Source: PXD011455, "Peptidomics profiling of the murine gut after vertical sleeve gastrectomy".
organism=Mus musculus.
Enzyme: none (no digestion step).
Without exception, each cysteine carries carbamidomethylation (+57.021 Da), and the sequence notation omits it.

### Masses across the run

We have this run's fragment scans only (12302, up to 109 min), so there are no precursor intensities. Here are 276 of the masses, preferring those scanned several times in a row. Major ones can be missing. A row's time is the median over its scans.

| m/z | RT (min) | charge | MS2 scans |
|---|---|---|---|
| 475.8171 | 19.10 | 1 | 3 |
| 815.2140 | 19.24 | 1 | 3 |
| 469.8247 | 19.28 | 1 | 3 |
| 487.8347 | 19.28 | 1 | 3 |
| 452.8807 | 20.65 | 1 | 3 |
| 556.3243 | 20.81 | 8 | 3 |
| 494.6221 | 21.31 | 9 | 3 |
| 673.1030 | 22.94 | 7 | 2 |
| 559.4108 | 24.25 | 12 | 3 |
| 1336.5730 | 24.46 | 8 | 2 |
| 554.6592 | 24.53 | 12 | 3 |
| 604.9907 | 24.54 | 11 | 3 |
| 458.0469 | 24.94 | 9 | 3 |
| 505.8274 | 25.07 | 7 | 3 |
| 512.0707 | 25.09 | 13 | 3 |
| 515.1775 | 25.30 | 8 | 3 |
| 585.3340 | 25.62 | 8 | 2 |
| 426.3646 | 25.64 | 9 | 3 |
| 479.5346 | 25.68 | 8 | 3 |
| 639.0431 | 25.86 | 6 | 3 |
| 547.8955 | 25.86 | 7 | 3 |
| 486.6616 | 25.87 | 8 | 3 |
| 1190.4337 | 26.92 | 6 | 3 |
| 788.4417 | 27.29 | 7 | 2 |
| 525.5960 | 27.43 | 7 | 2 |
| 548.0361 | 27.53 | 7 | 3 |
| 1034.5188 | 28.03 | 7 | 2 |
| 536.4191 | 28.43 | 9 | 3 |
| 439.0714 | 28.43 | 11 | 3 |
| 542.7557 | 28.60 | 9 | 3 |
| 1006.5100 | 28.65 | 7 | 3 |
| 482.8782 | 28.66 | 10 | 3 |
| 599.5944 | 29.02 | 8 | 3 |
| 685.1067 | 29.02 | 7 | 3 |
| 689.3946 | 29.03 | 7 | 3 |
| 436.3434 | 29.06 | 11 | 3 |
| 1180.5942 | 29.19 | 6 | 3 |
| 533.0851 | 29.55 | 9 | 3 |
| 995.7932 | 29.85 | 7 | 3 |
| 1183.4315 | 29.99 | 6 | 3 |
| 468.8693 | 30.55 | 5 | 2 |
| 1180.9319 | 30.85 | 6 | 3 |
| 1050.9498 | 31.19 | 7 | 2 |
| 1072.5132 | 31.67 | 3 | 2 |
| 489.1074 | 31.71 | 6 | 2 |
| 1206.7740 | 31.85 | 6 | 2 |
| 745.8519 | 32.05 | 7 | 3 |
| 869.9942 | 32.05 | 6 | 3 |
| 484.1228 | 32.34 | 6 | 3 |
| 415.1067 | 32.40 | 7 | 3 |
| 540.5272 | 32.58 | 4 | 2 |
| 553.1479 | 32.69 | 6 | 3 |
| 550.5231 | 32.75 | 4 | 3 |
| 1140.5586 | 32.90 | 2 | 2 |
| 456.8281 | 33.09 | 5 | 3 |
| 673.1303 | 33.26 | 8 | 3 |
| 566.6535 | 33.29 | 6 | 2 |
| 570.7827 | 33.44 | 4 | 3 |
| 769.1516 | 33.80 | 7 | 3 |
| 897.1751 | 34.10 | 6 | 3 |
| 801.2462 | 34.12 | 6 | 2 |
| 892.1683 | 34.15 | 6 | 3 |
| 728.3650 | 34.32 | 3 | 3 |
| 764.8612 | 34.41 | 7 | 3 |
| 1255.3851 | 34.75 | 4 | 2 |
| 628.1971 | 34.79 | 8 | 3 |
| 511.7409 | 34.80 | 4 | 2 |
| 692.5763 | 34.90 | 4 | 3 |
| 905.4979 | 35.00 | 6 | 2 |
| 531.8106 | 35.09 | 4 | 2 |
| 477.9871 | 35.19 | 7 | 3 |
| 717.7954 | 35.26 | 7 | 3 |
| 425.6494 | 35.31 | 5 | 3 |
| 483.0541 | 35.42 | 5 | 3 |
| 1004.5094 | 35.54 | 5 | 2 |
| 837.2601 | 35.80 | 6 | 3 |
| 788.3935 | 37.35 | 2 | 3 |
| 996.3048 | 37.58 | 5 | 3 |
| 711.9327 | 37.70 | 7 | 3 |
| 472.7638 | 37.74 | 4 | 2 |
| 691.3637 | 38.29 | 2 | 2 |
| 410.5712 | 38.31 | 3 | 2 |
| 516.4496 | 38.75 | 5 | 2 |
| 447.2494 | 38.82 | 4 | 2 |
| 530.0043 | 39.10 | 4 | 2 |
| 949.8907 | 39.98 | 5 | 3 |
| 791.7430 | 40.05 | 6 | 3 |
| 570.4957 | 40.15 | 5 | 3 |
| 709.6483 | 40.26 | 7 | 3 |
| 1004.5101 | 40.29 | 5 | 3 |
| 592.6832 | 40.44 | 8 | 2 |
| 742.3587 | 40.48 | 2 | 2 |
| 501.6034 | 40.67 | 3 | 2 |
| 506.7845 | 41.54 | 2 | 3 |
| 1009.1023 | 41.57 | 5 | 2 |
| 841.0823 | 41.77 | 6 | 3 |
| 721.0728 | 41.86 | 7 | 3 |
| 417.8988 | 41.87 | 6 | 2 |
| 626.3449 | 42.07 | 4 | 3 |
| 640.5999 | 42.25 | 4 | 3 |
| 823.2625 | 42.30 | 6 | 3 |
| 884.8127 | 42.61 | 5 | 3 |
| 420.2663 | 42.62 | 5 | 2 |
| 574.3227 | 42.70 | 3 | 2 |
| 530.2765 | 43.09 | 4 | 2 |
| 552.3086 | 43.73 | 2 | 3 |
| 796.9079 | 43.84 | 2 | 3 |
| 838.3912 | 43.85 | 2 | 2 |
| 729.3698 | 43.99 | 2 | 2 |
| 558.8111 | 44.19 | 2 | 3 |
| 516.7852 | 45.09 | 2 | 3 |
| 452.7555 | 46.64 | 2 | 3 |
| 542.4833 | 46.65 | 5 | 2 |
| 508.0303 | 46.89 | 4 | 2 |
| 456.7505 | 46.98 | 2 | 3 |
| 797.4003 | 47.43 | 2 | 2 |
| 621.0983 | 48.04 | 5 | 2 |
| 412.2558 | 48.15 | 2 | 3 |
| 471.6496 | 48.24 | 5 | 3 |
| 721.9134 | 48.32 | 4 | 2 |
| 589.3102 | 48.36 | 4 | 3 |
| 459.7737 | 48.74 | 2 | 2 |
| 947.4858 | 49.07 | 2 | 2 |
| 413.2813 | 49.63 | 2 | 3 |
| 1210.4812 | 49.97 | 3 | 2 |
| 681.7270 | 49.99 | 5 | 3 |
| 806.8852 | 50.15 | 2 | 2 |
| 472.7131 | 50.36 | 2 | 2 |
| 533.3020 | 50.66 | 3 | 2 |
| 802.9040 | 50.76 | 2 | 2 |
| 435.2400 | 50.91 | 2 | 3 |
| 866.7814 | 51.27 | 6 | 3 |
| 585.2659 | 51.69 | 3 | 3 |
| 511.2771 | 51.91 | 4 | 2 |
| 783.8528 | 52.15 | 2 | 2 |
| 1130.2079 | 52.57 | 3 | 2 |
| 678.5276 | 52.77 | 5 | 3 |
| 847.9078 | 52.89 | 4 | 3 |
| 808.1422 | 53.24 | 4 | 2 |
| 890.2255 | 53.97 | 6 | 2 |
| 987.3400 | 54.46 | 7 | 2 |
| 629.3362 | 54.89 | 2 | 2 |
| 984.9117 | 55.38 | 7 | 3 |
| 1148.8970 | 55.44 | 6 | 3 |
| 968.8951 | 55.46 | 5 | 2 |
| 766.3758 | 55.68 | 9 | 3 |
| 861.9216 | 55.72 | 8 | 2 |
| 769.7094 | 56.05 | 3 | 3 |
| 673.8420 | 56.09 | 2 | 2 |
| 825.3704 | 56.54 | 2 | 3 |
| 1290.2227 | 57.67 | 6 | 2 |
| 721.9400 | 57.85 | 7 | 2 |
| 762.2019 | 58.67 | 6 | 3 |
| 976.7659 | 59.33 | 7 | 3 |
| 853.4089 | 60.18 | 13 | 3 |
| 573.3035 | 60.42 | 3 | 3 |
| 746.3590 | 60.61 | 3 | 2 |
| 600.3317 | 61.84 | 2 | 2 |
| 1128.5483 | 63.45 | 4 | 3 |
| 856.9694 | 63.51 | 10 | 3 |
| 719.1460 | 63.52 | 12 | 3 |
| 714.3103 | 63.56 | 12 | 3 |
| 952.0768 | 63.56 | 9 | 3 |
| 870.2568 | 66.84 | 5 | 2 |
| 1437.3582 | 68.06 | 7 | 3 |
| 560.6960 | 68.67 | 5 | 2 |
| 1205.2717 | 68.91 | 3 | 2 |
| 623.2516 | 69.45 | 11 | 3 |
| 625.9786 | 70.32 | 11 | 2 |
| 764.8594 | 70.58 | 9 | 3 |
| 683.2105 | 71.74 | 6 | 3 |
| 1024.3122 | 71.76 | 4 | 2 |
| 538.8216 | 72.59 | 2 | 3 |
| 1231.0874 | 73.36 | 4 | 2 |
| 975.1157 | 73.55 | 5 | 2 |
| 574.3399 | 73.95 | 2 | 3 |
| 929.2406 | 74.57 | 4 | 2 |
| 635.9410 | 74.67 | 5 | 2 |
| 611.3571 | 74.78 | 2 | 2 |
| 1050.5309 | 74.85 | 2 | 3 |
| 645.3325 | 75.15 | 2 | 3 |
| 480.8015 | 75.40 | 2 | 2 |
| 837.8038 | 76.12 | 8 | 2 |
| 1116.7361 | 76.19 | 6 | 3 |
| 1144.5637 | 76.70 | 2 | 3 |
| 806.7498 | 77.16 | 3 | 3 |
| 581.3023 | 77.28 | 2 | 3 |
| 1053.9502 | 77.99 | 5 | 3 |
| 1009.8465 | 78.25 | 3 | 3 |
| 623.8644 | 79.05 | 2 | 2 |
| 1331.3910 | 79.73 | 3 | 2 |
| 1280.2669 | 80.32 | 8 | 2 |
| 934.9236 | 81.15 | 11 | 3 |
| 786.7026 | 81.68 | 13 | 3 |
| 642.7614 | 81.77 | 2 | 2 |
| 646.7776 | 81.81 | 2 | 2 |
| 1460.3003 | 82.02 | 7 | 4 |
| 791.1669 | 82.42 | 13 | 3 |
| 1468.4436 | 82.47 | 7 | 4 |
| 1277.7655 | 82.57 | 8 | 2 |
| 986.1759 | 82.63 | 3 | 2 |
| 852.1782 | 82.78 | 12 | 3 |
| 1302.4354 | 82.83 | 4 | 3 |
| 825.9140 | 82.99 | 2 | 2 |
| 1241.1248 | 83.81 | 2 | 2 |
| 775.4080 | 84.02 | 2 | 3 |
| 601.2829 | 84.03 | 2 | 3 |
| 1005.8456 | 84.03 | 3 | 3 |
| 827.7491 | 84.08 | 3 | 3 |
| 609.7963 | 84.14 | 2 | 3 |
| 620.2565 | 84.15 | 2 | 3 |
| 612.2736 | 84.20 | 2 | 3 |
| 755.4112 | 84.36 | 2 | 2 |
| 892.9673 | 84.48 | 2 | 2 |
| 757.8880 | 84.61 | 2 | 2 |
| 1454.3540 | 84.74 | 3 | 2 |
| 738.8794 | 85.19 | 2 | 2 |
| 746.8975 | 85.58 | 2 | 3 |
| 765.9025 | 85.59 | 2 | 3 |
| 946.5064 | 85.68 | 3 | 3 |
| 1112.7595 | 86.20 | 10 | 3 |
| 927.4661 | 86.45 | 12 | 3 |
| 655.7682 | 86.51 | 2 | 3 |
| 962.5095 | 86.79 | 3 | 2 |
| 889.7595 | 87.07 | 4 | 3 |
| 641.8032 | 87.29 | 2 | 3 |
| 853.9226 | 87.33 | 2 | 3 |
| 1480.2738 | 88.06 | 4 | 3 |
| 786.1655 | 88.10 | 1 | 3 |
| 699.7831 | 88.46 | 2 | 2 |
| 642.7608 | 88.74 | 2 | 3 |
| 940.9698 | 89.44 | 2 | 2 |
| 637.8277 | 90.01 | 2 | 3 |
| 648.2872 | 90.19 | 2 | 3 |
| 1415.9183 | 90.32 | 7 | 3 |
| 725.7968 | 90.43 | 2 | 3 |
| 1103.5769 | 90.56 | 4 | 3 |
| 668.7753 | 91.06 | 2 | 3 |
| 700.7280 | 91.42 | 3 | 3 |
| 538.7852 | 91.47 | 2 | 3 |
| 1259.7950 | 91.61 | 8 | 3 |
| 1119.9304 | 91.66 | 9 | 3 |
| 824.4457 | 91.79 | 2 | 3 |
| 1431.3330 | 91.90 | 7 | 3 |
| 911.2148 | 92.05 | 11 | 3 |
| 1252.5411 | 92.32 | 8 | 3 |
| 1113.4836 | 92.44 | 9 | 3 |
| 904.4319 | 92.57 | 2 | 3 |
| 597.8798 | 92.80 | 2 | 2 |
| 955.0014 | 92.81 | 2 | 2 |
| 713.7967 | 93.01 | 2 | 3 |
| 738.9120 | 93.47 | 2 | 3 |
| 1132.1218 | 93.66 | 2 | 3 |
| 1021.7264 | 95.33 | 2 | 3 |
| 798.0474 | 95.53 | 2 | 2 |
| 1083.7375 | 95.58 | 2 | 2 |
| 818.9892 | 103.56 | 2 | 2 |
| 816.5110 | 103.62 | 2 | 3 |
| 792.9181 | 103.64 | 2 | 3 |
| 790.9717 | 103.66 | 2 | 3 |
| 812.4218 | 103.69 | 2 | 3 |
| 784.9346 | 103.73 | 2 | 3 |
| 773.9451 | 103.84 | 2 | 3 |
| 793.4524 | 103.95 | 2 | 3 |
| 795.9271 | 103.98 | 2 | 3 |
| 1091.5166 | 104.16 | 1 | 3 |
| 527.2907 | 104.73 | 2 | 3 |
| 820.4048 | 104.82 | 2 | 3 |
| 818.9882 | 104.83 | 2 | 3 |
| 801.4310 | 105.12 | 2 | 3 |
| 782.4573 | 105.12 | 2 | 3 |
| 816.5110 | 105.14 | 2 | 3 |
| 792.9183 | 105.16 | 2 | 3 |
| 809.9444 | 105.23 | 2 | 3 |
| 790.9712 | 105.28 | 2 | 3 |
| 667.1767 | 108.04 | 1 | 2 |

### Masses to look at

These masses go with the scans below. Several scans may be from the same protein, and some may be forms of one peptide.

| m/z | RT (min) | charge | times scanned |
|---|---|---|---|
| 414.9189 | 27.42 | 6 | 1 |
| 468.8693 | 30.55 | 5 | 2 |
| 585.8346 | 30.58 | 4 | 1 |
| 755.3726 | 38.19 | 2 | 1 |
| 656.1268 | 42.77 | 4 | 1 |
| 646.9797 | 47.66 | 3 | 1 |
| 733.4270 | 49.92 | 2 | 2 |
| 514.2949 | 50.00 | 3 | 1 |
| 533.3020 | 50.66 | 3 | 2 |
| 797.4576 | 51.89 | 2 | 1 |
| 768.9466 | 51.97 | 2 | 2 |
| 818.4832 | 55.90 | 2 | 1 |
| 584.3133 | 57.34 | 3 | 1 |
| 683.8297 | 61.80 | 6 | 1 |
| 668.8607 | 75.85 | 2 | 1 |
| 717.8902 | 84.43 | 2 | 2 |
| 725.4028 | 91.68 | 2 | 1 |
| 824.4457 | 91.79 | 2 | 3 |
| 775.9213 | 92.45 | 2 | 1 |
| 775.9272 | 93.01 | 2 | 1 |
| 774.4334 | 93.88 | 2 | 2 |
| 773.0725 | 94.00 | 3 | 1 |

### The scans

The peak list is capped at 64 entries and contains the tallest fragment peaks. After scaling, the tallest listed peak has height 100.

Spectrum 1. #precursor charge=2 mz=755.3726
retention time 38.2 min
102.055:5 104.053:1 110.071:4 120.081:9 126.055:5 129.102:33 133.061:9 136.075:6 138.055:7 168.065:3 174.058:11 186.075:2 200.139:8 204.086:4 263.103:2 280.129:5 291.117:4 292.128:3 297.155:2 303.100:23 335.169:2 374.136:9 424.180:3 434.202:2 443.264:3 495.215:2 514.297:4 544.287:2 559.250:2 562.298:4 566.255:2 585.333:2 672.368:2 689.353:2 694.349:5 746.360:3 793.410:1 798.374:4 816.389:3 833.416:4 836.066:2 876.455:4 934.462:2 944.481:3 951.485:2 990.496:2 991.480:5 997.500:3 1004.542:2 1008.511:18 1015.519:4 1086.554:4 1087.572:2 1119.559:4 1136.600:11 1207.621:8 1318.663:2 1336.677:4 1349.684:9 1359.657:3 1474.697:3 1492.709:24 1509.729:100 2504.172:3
Leading candidate: [Acetyl]-MEAKGGTVKAASGFN
Reliability: high, 99%
Source protein: Annexin A4 (Anxa4, P97429)
Fragment assignments:
102.055,imm(E)
104.053,imm(M)
120.081,imm(F)
133.061,y1
174.058,b1
200.139,internal-AK
263.103,y2-NH3
280.129,y2
292.128,internal-SGF
303.100,b2
374.136,b3
424.180,y4
495.215,y5
559.250,b5
566.255,y6
694.349,y7
746.360,precursor-H2O 2+
793.410,y8
798.374,b8-H2O
816.389,b8
876.455,y9-H2O
934.462,y10-NH3
944.481,b9
951.485,y10
990.496,y11-H2O
991.480,y11-NH3
997.500,b10-H2O
1008.511,y11
1015.519,b10
1086.554,b11
1136.600,y12
1318.663,y14-H2O
1336.677,y14
1359.657,b14-H2O
1509.729,precursor

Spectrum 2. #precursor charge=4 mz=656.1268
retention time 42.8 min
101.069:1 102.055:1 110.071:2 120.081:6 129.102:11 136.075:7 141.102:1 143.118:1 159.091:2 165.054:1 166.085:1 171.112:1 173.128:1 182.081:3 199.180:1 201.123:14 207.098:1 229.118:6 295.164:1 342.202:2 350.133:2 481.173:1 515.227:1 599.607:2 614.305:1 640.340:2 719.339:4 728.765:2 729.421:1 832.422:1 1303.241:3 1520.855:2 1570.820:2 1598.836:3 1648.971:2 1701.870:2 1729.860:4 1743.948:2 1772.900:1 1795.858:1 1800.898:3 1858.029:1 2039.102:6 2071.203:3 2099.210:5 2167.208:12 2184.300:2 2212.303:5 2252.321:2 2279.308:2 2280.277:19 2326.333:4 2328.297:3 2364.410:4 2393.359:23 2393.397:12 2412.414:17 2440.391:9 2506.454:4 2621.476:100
Leading candidate: DIILKNFEKLKKPRGETKGMIY
Reliability: fairly high, 90%
Source protein: Proteasome activator complex subunit 1 (Psme1, P97371)
Fragment assignments:
102.055,imm(E)
120.081,imm(F)
136.075,imm(Y)
182.081,y1
201.123,a2
229.118,b2
295.164,y2
342.202,b3
640.340,y11 2+
1520.855,y13
1648.971,y14
2039.102,y17
2167.208,y18
2280.277,y19
2393.359,y20
2412.414,a21
2440.391,b21
2506.454,y21
2621.476,precursor

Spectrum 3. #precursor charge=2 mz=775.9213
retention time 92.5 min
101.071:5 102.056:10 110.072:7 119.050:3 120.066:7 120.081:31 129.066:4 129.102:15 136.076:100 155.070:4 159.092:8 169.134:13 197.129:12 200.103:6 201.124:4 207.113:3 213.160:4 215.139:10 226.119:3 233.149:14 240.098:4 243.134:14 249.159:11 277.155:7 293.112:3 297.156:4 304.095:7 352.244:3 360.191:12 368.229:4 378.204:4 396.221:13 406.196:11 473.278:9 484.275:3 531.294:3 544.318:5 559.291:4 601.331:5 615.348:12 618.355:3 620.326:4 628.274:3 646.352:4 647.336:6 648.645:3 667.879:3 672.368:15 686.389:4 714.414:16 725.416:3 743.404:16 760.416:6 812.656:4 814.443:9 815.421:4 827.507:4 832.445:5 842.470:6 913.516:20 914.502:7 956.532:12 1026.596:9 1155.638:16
Leading candidate: AGAPVYLAAVLEYLT
Reliability: fairly high, 90%
Source protein: Histone H2A type 1-B (H2ac4, C0HKE1) (or a close relative)
Fragment assignments:
101.071,a2
102.056,y1-H2O
120.066,y1
129.066,b2
136.076,imm(Y)
169.134,internal-PV-CO
197.129,internal-PV
200.103,b3
213.160,internal-VL
215.139,y2-H2O
226.119,internal-GAP
233.149,y2
243.134,internal-LE
249.159,internal-YL-CO
277.155,internal-YL
293.112,internal-EY
297.156,b4
360.191,internal-PVY
368.229,a5
378.204,y3-H2O
396.221,b5
406.196,internal-LEY
473.278,internal-PVYL
531.294,a6
559.291,b6
615.348,internal-PVYLAA
620.326,y5-H2O
672.368,b7
743.404,b8
814.443,b9
913.516,b10
1026.596,b11
1155.638,b12

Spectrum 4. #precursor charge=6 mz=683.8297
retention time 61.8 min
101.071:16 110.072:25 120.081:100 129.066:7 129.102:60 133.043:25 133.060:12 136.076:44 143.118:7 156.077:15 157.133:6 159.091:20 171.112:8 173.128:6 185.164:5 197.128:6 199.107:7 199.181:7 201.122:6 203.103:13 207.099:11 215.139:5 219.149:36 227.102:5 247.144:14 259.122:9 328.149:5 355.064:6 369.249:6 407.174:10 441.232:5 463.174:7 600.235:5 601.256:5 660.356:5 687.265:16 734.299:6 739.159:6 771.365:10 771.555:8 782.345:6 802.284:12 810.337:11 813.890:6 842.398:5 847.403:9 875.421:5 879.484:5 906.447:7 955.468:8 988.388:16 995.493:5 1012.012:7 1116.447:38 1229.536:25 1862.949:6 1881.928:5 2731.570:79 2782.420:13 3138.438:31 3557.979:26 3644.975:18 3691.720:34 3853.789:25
Leading candidate: none found

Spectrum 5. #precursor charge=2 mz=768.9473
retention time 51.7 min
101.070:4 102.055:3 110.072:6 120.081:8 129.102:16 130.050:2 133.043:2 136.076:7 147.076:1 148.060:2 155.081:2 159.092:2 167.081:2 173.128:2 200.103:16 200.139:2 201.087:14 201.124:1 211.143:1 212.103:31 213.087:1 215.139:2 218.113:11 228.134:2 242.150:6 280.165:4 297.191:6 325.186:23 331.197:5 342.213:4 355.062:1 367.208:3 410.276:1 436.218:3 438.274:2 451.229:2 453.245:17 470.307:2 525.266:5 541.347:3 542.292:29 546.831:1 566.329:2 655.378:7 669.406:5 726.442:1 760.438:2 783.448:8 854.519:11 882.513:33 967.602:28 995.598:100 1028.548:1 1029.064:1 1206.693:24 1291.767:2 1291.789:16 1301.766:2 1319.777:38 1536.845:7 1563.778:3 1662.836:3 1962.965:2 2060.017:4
Leading candidate: RVTIAQGGVLPNIQA
Reliability: high, 99%
Source protein: Histone H2A type 1-B (H2ac4, C0HKE1) (or a close relative)
Fragment assignments:
101.070,imm(Q)
173.128,internal-VT-CO
200.103,y2-H2O
200.139,internal-NI-CO
201.087,y2-NH3
201.124,internal-VT
211.143,internal-LP
212.103,internal-PN
215.139,internal-TI
218.113,y2
228.134,internal-NI
242.150,internal-IQ
325.186,internal-LPN
331.197,y3
438.274,internal-LPNI
453.245,internal-PNIQ
470.307,b4
525.266,y5-NH3
541.347,b5
542.292,y5
546.831,b11 2+
655.378,y6
669.406,b6
760.438,precursor-NH3 2+
783.448,b8
854.519,a9
882.513,b9
967.602,a10
995.598,b10
1206.693,b12
1291.789,a13
1301.766,b13-H2O
1319.777,b13

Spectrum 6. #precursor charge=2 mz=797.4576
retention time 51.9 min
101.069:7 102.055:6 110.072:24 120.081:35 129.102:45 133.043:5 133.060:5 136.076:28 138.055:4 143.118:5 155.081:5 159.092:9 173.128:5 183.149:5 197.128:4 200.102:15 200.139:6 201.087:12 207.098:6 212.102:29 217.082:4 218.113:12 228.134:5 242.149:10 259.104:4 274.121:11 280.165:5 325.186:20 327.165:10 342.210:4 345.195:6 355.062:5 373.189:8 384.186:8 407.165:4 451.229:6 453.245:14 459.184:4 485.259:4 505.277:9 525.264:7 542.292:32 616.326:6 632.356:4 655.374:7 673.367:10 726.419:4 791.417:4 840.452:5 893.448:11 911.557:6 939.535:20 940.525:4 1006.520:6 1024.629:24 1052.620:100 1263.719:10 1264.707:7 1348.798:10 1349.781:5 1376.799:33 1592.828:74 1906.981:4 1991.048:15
Compared with scan 5, the neutral mass is about 57.02 Da heavier. Shared peaks include that scan's y2, y5 and y6. Moved by the same mass: scan 5's b6 to 726.419 (b7 here), b9 to 939.535 (b10 here), b10 to 1052.620 (b11 here), b12 to 1263.719 (b13 here), b13 to 1376.799 (b14 here).
Leading candidate: GRVTIAQGGVLPNIQA
Reliability: fairly high, 90%
Source protein: Histone H2A type 1-B (H2ac4, C0HKE1) (or a close relative)
Fragment assignments:
200.102,y2-H2O
201.087,y2-NH3
218.113,y2
325.186,internal-LPN
453.245,internal-PNIQ
525.264,y5-NH3
542.292,y5
632.356,b13 2+
655.374,y6
726.419,b7
939.535,b10
1024.629,a11
1052.620,b11
1263.719,b13
1348.798,a14
1376.799,b14

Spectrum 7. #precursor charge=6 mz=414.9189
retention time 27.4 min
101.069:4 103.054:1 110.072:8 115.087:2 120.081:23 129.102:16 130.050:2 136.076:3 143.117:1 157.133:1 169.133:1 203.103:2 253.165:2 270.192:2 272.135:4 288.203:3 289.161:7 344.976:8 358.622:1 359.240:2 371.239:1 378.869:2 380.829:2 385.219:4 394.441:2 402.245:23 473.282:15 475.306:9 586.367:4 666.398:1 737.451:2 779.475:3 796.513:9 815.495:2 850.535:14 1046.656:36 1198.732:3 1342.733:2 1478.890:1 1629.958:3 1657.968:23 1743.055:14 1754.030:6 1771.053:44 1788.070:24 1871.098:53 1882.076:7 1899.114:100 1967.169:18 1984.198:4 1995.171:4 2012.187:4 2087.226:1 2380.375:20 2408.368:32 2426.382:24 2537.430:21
Leading candidate: AARDNKKTRIIPRHLQLAIRN
Reliability: fairly high, 90%
Source protein: Histone H2A type 1-B (H2ac4, C0HKE1) (or a close relative)
Fragment assignments:
110.072,imm(H)
115.087,a2
270.192,internal-RI
272.135,y2-NH3
289.161,y2
371.239,internal-NKK
385.219,y3-NH3
402.245,y3
473.282,y4
586.367,y5
1657.968,b14
1743.055,a15
1754.030,b15-NH3
1771.053,b15
1882.076,b16-NH3
1899.114,b16
1984.198,a17
1995.171,b17-NH3
2012.187,b17

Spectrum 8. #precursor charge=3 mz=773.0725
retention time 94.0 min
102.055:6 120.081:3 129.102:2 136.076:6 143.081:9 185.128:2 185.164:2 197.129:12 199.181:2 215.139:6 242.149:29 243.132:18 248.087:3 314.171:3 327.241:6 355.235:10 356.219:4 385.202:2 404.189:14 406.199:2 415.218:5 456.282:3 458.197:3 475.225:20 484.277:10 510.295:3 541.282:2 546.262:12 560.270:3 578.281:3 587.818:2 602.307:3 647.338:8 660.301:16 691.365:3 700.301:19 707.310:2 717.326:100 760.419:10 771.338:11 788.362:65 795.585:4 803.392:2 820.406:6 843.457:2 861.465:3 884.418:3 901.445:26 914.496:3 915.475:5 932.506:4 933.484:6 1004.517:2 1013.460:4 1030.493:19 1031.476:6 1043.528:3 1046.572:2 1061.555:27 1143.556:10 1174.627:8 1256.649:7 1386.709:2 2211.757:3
Leading candidate: AAVLEYLTAEILELAGNAARDN
Reliability: high, 99%
Source protein: Histone H2A type 1-B (H2ac4, C0HKE1) (or a close relative)
Fragment assignments:
102.055,imm(E)
136.076,imm(Y)
143.081,b2
185.128,internal-LA
197.129,internal-LT-H2O
215.139,internal-LT
242.149,b3
243.132,internal-LE
248.087,y2
314.171,internal-AEI
327.241,a4
355.235,b4
356.219,internal-EIL
404.189,y3
406.199,internal-LEY
415.218,internal-LTAE
456.282,a5
458.197,y4-NH3
475.225,y4
484.277,b5
546.262,y5
647.338,b6
660.301,y6
700.301,y7-NH3
717.326,y7
760.419,b7
771.338,y8-NH3
788.362,y8
843.457,b8-H2O
861.465,b8
884.418,y9-NH3
901.445,y9
914.496,b9-H2O
932.506,b9
1013.460,y10-NH3
1030.493,y10
1043.528,b10-H2O
1061.555,b10
1174.627,b11
1256.649,y12

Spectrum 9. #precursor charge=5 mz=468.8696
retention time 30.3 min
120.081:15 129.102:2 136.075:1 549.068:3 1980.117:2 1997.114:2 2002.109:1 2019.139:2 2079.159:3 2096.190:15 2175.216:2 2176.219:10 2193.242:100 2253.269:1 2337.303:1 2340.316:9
Leading candidate: FPVGRVHRLLRKGNYSERVG
Reliability: low, 60%
Source protein: Histone H2A type 1-B (H2ac4, C0HKE1) (or a close relative), if the peptide is right
Fragment assignments:
120.081,imm(F)
136.075,imm(Y)
1980.117,y17-NH3
1997.114,y17
2079.159,y18-NH3
2096.190,y18
2175.216,y19-H2O
2176.219,y19-NH3
2193.242,y19
2340.316,precursor

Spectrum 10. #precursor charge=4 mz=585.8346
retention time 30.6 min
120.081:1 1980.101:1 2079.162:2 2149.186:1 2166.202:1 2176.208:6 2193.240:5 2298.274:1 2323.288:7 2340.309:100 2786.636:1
Leading candidate: FPVGRVHRLLRKGNYSERVG
Reliability: low, 60%
Source protein: Histone H2A type 1-B (H2ac4, C0HKE1) (or a close relative), if the peptide is right
Fragment assignments:
120.081,imm(F)
1980.101,y17-NH3
2079.162,y18-NH3
2149.186,b18-NH3
2166.202,b18
2176.208,y19-NH3
2193.240,y19
2340.309,precursor

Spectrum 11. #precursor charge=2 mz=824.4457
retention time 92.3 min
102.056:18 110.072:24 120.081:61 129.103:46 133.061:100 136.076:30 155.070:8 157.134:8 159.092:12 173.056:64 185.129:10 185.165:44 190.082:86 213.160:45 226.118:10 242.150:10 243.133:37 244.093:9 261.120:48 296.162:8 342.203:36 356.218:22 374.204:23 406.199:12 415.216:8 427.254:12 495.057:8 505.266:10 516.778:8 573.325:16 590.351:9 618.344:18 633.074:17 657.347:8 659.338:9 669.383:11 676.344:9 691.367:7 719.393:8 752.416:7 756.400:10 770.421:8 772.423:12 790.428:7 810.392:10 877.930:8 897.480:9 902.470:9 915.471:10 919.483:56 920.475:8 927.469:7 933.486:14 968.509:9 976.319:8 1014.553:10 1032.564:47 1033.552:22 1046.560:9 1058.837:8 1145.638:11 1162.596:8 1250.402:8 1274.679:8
Leading candidate: VLEYLTAEILELAGN
Reliability: high, 99%
Source protein: Histone H2A type 1-B (H2ac4, C0HKE1) (or a close relative)
Fragment assignments:
102.056,imm(E)
133.061,y1
136.076,imm(Y)
157.134,internal-LA-CO
173.056,y2-NH3
185.129,internal-LA
185.165,a2
190.082,y2
213.160,b2
242.150,internal-LAG
243.133,internal-LE
244.093,y3-NH3
261.120,y3
342.203,b3
356.218,internal-EIL
374.204,y4
406.199,internal-LEY
415.216,internal-LTAE
427.254,internal-AEIL
505.266,b4
618.344,b5
719.393,b6
772.423,b7-H2O
790.428,b7
919.483,b8
1014.553,b9-H2O
1032.564,b9
1145.638,b10
1274.679,b11

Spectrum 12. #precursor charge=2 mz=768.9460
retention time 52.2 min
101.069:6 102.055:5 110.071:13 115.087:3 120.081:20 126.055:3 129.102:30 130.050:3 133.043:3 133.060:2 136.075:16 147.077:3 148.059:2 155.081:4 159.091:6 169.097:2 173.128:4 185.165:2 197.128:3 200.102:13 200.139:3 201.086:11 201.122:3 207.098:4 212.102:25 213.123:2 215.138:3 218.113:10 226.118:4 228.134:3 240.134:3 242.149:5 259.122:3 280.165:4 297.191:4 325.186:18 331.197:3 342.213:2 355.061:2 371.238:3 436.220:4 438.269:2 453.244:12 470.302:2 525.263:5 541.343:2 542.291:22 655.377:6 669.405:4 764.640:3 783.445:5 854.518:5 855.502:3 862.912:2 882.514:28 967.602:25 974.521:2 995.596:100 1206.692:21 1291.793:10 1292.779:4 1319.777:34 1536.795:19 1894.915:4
The same precursor as scan 5. The peaks in common include that scan's b9, b10, b12, b13, y2, y3, y5 and y6.
Leading candidate: RVTIAQGGVLPNIQA
Reliability: high, 99%
Source protein: Histone H2A type 1-B (H2ac4, C0HKE1) (or a close relative)
Fragment assignments:
101.069,imm(Q)
173.128,internal-VT-CO
197.128,internal-TI-H2O
200.102,y2-H2O
200.139,internal-NI-CO
201.086,y2-NH3
201.122,internal-VT
212.102,internal-PN
215.138,internal-TI
218.113,y2
228.134,internal-NI
242.149,internal-IQ
325.186,internal-LPN
331.197,y3
438.269,internal-LPNI
453.244,internal-PNIQ
470.302,b4
525.263,y5-NH3
541.343,b5
542.291,y5
655.377,y6
669.405,b6
783.445,b8
854.518,a9
882.514,b9
967.602,a10
995.596,b10
1206.692,b12
1319.777,b13

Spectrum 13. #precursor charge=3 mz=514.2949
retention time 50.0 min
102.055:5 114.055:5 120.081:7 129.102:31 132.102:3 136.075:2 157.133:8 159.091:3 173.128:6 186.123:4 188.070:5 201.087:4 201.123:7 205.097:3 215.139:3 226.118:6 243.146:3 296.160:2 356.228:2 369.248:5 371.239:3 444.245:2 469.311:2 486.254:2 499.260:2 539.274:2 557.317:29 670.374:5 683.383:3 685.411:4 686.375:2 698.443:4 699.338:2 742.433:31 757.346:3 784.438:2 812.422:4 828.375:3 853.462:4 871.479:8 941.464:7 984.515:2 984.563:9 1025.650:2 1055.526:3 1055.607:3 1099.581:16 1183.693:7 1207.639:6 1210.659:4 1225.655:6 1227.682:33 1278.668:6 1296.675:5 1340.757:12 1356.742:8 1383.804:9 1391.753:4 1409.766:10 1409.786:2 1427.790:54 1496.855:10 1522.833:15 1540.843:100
Leading candidate: LAIRNDEELNKLL
Reliability: high, 99%
Source protein: Histone H2A type 1-B (H2ac4, C0HKE1) (or a close relative)
Fragment assignments:
102.055,imm(E)
132.102,y1
157.133,a2
356.228,y6-H2O 2+
469.311,y4-H2O
499.260,internal-IRND
683.383,b6
812.422,b7
941.464,b8
1225.655,y10-H2O
1278.668,b11-H2O
1296.675,b11
1356.742,y11
1391.753,b12-H2O
1409.766,b12
1427.790,y12

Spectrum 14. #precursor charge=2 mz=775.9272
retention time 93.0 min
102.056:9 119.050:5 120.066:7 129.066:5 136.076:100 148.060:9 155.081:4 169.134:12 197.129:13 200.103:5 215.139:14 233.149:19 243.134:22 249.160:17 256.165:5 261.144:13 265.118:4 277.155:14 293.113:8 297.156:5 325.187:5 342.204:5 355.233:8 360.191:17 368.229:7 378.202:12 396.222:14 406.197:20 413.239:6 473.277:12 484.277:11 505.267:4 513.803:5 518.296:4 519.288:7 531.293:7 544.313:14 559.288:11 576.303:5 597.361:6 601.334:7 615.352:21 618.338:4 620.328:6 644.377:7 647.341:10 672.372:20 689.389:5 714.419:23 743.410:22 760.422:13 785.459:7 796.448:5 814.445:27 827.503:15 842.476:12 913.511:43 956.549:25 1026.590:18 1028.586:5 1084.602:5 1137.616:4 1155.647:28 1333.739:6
Same precursor as scan 3. The peaks in common include that scan's b7, b8, b9, b10, b11, b12, y1 and y2.
Leading candidate: AGAPVYLAAVLEYLT
Reliability: high, 99%
Source protein: Histone H2A type 1-B (H2ac4, C0HKE1) (or a close relative)
Fragment assignments:
102.056,y1-H2O
120.066,y1
129.066,b2
136.076,imm(Y)
169.134,internal-PV-CO
197.129,internal-PV
200.103,b3
215.139,y2-H2O
233.149,y2
243.134,internal-LE
249.160,internal-YL-CO
256.165,internal-LAA
265.118,internal-EY-CO
277.155,internal-YL
293.113,internal-EY
297.156,b4
325.187,internal-GAPV
342.204,internal-VLE
355.233,internal-LAAV
360.191,internal-PVY
368.229,a5
378.202,y3-H2O
396.222,b5
406.197,internal-LEY
413.239,internal-AVLE
473.277,internal-PVYL
505.267,internal-VLEY
531.293,a6
544.313,internal-PVYLA
559.288,b6
615.352,internal-PVYLAA
620.328,y5-H2O
644.377,a7
672.372,b7
743.410,b8
814.445,b9
913.511,b10
1026.590,b11
1155.647,b12
1333.739,y12-H2O

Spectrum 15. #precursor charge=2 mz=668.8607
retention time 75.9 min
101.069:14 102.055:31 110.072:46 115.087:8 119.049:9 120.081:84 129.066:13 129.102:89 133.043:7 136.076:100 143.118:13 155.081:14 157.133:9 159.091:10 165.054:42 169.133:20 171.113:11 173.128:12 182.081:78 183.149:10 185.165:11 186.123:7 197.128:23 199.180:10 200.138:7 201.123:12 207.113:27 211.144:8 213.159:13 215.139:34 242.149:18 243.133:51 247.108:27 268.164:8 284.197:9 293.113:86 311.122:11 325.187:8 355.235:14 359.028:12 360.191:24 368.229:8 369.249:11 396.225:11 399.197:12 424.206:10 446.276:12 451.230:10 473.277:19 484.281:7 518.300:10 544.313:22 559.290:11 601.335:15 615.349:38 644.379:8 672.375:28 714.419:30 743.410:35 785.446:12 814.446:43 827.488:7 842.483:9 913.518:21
Compared with scan 3, this peptide measures about 214.12 Da lighter. Shared peaks include scan 3's b2, b5, b6, b7, b8, b9 and b10.
Leading candidate: AGAPVYLAAVLEY
Reliability: high, 99%
Source protein: Histone H2A type 1-B (H2ac4, C0HKE1) (or a close relative)
Fragment assignments:
101.069,a2
102.055,imm(E)
129.066,b2
136.076,imm(Y)
182.081,y1
242.149,internal-AAV
268.164,internal-APV
284.197,internal-AVL
293.113,y2-H2O
311.122,y2
325.187,internal-GAPV
355.235,internal-LAAV
360.191,internal-PVY
368.229,a5
396.225,b5
424.206,y3
473.277,internal-PVYL
544.313,internal-PVYLA
559.290,b6
615.349,internal-PVYLAA
644.379,a7
672.375,b7
743.410,b8
814.446,b9
913.518,b10

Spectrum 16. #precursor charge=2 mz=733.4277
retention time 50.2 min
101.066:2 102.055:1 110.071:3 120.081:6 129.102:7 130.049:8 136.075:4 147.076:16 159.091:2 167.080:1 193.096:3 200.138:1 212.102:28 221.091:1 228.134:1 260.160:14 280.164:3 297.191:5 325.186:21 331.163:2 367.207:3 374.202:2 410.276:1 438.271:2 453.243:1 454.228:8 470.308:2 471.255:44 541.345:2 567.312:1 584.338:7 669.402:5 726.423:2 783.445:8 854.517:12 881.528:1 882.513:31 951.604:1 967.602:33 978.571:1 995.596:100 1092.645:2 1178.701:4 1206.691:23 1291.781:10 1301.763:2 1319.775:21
Compared with scan 12, the neutral mass is about 71.04 Da lighter. The peaks in common include that scan's b4, b5, b6, b8, b9, b10, b12 and b13. Shifted by that mass: that scan's y2 to 147.076 (y1 here), y3 to 260.160 (y2 here), y5 to 471.255 (y4 here), y6 to 584.338 (y5 here).
Leading candidate: RVTIAQGGVLPNIQ
Reliability: high, 99%
Source protein: Histone H2A type 1-B (H2ac4, C0HKE1) (or a close relative)
Fragment assignments:
130.049,y1-NH3
147.076,y1
200.138,internal-NI-CO
212.102,internal-PN
228.134,internal-NI
260.160,y2
325.186,internal-LPN
374.202,y3
438.271,internal-LPNI
453.243,y4-H2O
454.228,y4-NH3
470.308,b4
471.255,y4
541.345,b5
567.312,y5-NH3
584.338,y5
669.402,b6
726.423,b7
783.445,b8
854.517,a9
882.513,b9
967.602,a10
978.571,b10-NH3
995.596,b10
1092.645,b11
1178.701,a12
1206.691,b12
1291.781,a13
1301.763,b13-H2O
1319.775,b13

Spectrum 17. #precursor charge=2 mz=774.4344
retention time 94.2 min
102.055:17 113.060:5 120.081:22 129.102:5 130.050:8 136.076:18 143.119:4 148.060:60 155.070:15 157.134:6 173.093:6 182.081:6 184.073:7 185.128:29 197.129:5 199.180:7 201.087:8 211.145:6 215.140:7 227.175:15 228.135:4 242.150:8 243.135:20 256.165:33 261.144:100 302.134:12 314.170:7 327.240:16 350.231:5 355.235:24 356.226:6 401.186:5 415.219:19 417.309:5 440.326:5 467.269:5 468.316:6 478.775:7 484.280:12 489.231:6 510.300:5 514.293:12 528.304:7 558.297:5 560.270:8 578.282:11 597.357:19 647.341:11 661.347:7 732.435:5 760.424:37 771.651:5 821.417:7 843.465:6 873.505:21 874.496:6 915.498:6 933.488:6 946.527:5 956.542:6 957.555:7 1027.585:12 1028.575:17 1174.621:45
Leading candidate: LAAVLEYLTAEILE
Reliability: high, 99%
Source protein: Histone H2A type 1-B (H2ac4, C0HKE1) (or a close relative)
Fragment assignments:
102.055,imm(E)
130.050,y1-H2O
136.076,imm(Y)
148.060,y1
157.134,a2
173.093,internal-TA
185.128,b2
197.129,internal-LT-H2O
199.180,internal-IL-CO
201.087,internal-AE
215.140,internal-LT
227.175,internal-IL
242.150,internal-AAV
243.135,y2-H2O
256.165,b3
261.144,y2
302.134,internal-TAE
314.170,internal-AEI
327.240,a4
355.235,b4
415.219,internal-LTAE
468.316,b5
597.357,b6
760.424,b7
873.505,b8
933.488,y8-H2O
956.542,b9-H2O
1027.585,b10-H2O
1174.621,b11

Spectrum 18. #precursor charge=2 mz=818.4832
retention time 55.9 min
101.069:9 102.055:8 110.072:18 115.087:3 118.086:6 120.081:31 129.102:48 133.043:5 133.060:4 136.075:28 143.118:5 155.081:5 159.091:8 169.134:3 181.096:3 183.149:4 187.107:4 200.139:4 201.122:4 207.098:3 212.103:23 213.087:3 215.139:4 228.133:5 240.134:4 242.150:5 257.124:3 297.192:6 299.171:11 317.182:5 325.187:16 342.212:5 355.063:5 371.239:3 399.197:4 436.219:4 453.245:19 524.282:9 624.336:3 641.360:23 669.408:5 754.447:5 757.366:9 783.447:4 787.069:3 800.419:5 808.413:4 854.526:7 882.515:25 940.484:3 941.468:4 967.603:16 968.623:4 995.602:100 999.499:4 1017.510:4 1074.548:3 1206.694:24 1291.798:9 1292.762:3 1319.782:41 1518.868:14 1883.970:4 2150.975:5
Relative to scan 5, this peptide measures about 99.07 Da heavier. Shared peaks include scan 5's b6, b8, b9, b10, b12 and b13. Moved by the same mass: that scan's y2 to 317.182 (y3 here), y5 to 641.360 (y6 here), y6 to 754.447 (y7 here).
Leading candidate: RVTIAQGGVLPNIQAV
Reliability: fairly high, 90%
Source protein: Histone H2A type 1-B (H2ac4, C0HKE1) (or a close relative)
Fragment assignments:
118.086,y1
257.124,internal-AQG
299.171,y3-H2O
317.182,y3
325.187,internal-LPN
453.245,internal-PNIQ
524.282,internal-PNIQA
624.336,y6-NH3
641.360,y6
669.408,b6
754.447,y7
783.447,b8
854.526,a9
882.515,b9
967.603,a10
995.602,b10
1206.694,b12
1319.782,b13
1518.868,b15

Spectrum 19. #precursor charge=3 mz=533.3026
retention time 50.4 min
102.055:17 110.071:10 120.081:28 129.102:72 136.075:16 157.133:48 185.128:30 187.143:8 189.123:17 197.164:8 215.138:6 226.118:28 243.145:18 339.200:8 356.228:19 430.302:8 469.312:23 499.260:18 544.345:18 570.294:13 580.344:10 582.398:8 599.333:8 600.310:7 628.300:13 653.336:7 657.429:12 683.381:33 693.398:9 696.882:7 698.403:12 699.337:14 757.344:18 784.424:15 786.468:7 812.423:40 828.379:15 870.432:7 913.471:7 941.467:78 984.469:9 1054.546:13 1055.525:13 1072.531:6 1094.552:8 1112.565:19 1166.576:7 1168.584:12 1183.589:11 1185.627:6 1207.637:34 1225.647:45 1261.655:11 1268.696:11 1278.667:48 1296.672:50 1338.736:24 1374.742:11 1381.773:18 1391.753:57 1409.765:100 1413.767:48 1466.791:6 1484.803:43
Compared with scan 13, this peptide measures about 57.02 Da heavier. Shared peaks include scan 13's b6, b7, b8, b11 and b12. Shifted by that mass: that scan's y1 to 189.123 (y2 here), y11 to 1413.767 (y12 here), y12 to 1484.803 (y13 here).
Leading candidate: LAIRNDEELNKLLG
Reliability: high, 99%
Source protein: Histone H2A type 1-B (H2ac4, C0HKE1) (or a close relative)
Fragment assignments:
102.055,imm(E)
157.133,a2
185.128,b2
189.123,y2
243.145,internal-NK
356.228,internal-LNK
430.302,y4
469.312,internal-LNKL
499.260,internal-IRND
544.345,y5
657.429,y6
683.381,b6
696.882,b12-NH3 2+
784.424,a7
786.468,y7
812.423,b7
913.471,a8
941.467,b8
1054.546,b9
1168.584,b10
1268.696,a11
1278.667,b11-H2O
1296.672,b11
1381.773,a12
1391.753,b12-H2O
1409.765,b12
1413.767,y12
1466.791,y13-H2O
1484.803,y13

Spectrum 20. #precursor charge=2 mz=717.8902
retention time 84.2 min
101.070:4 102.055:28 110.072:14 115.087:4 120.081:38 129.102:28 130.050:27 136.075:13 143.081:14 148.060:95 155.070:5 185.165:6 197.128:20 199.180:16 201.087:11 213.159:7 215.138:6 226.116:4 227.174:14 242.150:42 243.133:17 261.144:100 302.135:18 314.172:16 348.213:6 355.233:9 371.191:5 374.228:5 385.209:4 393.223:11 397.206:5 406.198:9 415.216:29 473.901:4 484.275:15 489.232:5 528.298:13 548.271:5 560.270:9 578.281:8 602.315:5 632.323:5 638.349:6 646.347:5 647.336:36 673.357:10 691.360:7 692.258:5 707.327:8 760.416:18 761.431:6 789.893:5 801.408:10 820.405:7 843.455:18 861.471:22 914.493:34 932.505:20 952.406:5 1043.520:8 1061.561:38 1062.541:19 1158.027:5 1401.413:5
Relative to scan 17, the neutral mass is about 113.09 Da lighter. The peaks in common include scan 17's y1 and y2. Moved by the same mass: scan 17's b3 to 143.081 (b2 here), b4 to 242.150 (b3 here), b5 to 355.233 (b4 here), b6 to 484.275 (b5 here), b7 to 647.336 (b6 here).
Leading candidate: AAVLEYLTAEILE
Reliability: high, 99%
Source protein: Histone H2A type 1-B (H2ac4, C0HKE1) (or a close relative)
Fragment assignments:
102.055,imm(E)
115.087,a2
130.050,y1-H2O
136.075,imm(Y)
143.081,b2
148.060,y1
185.165,internal-VL-CO
197.128,internal-LT-H2O
199.180,internal-IL-CO
201.087,internal-AE
213.159,internal-VL
215.138,internal-LT
227.174,internal-IL
242.150,b3
243.133,y2-H2O
261.144,y2
302.135,internal-TAE
314.172,internal-AEI
355.233,b4
374.228,y3
406.198,internal-LEY
415.216,internal-LTAE
484.275,b5
647.336,b6
760.416,b7
843.455,b8-H2O
861.471,b8
914.493,b9-H2O
932.505,b9
1061.561,b10
1062.541,y9-H2O

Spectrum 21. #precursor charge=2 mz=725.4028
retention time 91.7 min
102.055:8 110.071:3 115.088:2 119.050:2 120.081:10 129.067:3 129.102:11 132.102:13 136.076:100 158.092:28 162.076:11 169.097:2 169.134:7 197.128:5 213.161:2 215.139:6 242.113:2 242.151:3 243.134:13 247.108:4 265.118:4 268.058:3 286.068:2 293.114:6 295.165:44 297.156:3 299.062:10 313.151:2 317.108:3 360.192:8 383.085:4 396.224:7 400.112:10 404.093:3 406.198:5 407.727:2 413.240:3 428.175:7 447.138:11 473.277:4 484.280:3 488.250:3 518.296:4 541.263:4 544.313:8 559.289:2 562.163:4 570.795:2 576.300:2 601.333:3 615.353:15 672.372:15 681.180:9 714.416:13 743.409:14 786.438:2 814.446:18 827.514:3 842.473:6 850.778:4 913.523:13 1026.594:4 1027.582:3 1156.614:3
Relative to scan 3, the neutral mass is about 101.04 Da lighter. Shared peaks include that scan's b4, b5, b6, b7, b8, b9, b10 and b11.
Leading candidate: AGAPVYLAAVLEYL
Reliability: high, 99%
Source protein: Histone H2A type 1-B (H2ac4, C0HKE1) (or a close relative)
Fragment assignments:
102.055,imm(E)
129.067,b2
132.102,y1
136.076,imm(Y)
169.097,internal-AP
169.134,internal-PV-CO
197.128,internal-PV
213.161,internal-VL
215.139,internal-LE-CO
242.151,internal-AAV
243.134,internal-LE
265.118,internal-EY-CO
293.114,internal-EY
295.165,y2
297.156,b4
360.192,internal-PVY
396.224,b5
406.198,y3-H2O
413.240,internal-AVLE
473.277,internal-PVYL
544.313,internal-PVYLA
559.289,b6
615.353,internal-PVYLAA
672.372,b7
743.409,b8
814.446,b9
913.523,b10
1026.594,b11

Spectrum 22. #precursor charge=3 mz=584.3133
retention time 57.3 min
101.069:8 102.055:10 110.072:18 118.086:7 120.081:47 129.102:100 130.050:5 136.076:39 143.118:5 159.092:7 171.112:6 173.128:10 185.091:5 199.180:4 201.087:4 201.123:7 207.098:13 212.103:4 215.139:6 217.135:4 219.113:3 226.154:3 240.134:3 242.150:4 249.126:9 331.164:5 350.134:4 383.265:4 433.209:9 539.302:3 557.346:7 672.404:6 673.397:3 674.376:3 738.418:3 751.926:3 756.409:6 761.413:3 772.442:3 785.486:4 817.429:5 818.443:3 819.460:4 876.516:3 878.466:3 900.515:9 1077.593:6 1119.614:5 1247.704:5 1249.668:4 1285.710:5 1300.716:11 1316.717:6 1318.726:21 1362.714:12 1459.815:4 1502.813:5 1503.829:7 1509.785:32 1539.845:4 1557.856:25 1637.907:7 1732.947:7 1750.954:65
Leading candidate: [Acetyl]-AKFIRNFAEKAPSMV
Reliability: high, 99%
Source protein: ATP synthase F(0) complex subunit g, mitochondrial (Atp5mg, Q9CPQ8)
Fragment assignments:
102.055,imm(E)
118.086,y1
120.081,imm(F)
242.150,b2
249.126,y2
433.209,y4
772.442,b6
817.429,b14 2+
819.460,y14 2+
1119.614,b9
1247.704,b10
1300.716,b11-H2O
1318.726,b11
1362.714,y12
1502.813,b13
1503.829,b13 isotope
1509.785,y13
1637.907,y14

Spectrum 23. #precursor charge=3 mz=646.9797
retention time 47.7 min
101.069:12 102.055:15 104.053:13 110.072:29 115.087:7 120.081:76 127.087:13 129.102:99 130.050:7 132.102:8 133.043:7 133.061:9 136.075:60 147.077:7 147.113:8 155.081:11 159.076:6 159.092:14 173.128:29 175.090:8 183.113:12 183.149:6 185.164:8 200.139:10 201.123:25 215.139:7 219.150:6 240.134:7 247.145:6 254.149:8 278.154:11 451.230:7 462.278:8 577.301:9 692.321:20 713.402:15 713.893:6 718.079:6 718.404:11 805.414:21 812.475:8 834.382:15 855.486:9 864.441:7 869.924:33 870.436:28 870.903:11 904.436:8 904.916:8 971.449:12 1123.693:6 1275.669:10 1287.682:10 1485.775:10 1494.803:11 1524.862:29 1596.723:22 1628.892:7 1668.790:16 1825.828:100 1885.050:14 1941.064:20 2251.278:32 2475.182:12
Leading candidate: LSAAGRDEGNYLDDALMK
Reliability: high, 99%
Source protein: Annexin A4 (Anxa4, P97429)
Fragment assignments:
102.055,imm(E)
104.053,imm(M)
129.102,y1-H2O
136.075,imm(Y)
147.113,y1
173.128,a2
183.113,b2-H2O
201.123,b2
254.149,b3-H2O
278.154,y2
462.278,y4
577.301,y5
692.321,y6
805.414,y7
834.382,y15 2+
869.924,y16 2+
904.916,y17-NH3 2+
971.449,b10
1596.723,y14
1825.828,y17

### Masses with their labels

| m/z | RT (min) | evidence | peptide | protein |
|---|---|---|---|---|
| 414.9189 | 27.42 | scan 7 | AARDNKKTRIIPRHLQLAIRN | H2ac4 (or a close relative) |
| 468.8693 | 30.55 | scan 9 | FPVGRVHRLLRKGNYSERVG (uncertain) | H2ac4 (or a close relative), if the peptide is right |
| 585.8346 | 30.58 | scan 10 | FPVGRVHRLLRKGNYSERVG (uncertain) | H2ac4 (or a close relative), if the peptide is right |
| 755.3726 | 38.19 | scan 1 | [Acetyl]-MEAKGGTVKAASGFN | Anxa4 |
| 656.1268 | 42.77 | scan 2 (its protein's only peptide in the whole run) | DIILKNFEKLKKPRGETKGMIY | Psme1 (rests on one peptide) |
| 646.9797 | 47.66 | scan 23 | LSAAGRDEGNYLDDALMK | Anxa4 |
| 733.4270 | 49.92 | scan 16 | RVTIAQGGVLPNIQ | H2ac4 (or a close relative) |
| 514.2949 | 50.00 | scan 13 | LAIRNDEELNKLL | H2ac4 (or a close relative) |
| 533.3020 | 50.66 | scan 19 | LAIRNDEELNKLLG | H2ac4 (or a close relative) |
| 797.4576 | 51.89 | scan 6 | GRVTIAQGGVLPNIQA | H2ac4 (or a close relative) |
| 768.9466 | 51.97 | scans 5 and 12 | RVTIAQGGVLPNIQA | H2ac4 (or a close relative) |
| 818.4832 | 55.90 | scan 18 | RVTIAQGGVLPNIQAV | H2ac4 (or a close relative) |
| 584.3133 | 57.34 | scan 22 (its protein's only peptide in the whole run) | [Acetyl]-AKFIRNFAEKAPSMV | Atp5mg (rests on one peptide) |
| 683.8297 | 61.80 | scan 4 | unlabelled | - |
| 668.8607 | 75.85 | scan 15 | AGAPVYLAAVLEY | H2ac4 (or a close relative) |
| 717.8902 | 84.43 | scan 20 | AAVLEYLTAEILE | H2ac4 (or a close relative) |
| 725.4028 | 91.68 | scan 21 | AGAPVYLAAVLEYL | H2ac4 (or a close relative) |
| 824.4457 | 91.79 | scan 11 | VLEYLTAEILELAGN | H2ac4 (or a close relative) |
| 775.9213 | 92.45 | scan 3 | AGAPVYLAAVLEYLT | H2ac4 (or a close relative) |
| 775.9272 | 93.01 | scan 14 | AGAPVYLAAVLEYLT | H2ac4 (or a close relative) |
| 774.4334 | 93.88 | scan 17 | LAAVLEYLTAEILE | H2ac4 (or a close relative) |
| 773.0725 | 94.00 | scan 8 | AAVLEYLTAEILELAGNAARDN | H2ac4 (or a close relative) |

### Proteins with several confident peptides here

- Scans 1 and 23: 2 peptides of Annexin A4 (Anxa4, P97429). These scans cover residues 1-15 and 155-172 of its 319 residues.
- Scans 3, 5, 6, 7, 8, 11, 12, 13, 14, 15, 16, 17, 18, 19, 20 and 21: 14 peptides of Histone H2A type 1-B (H2ac4, C0HKE1). These scans cover residues 46-115 of its 130 residues. Each could also come from a close relative. Scans 9 and 10 may belong here too.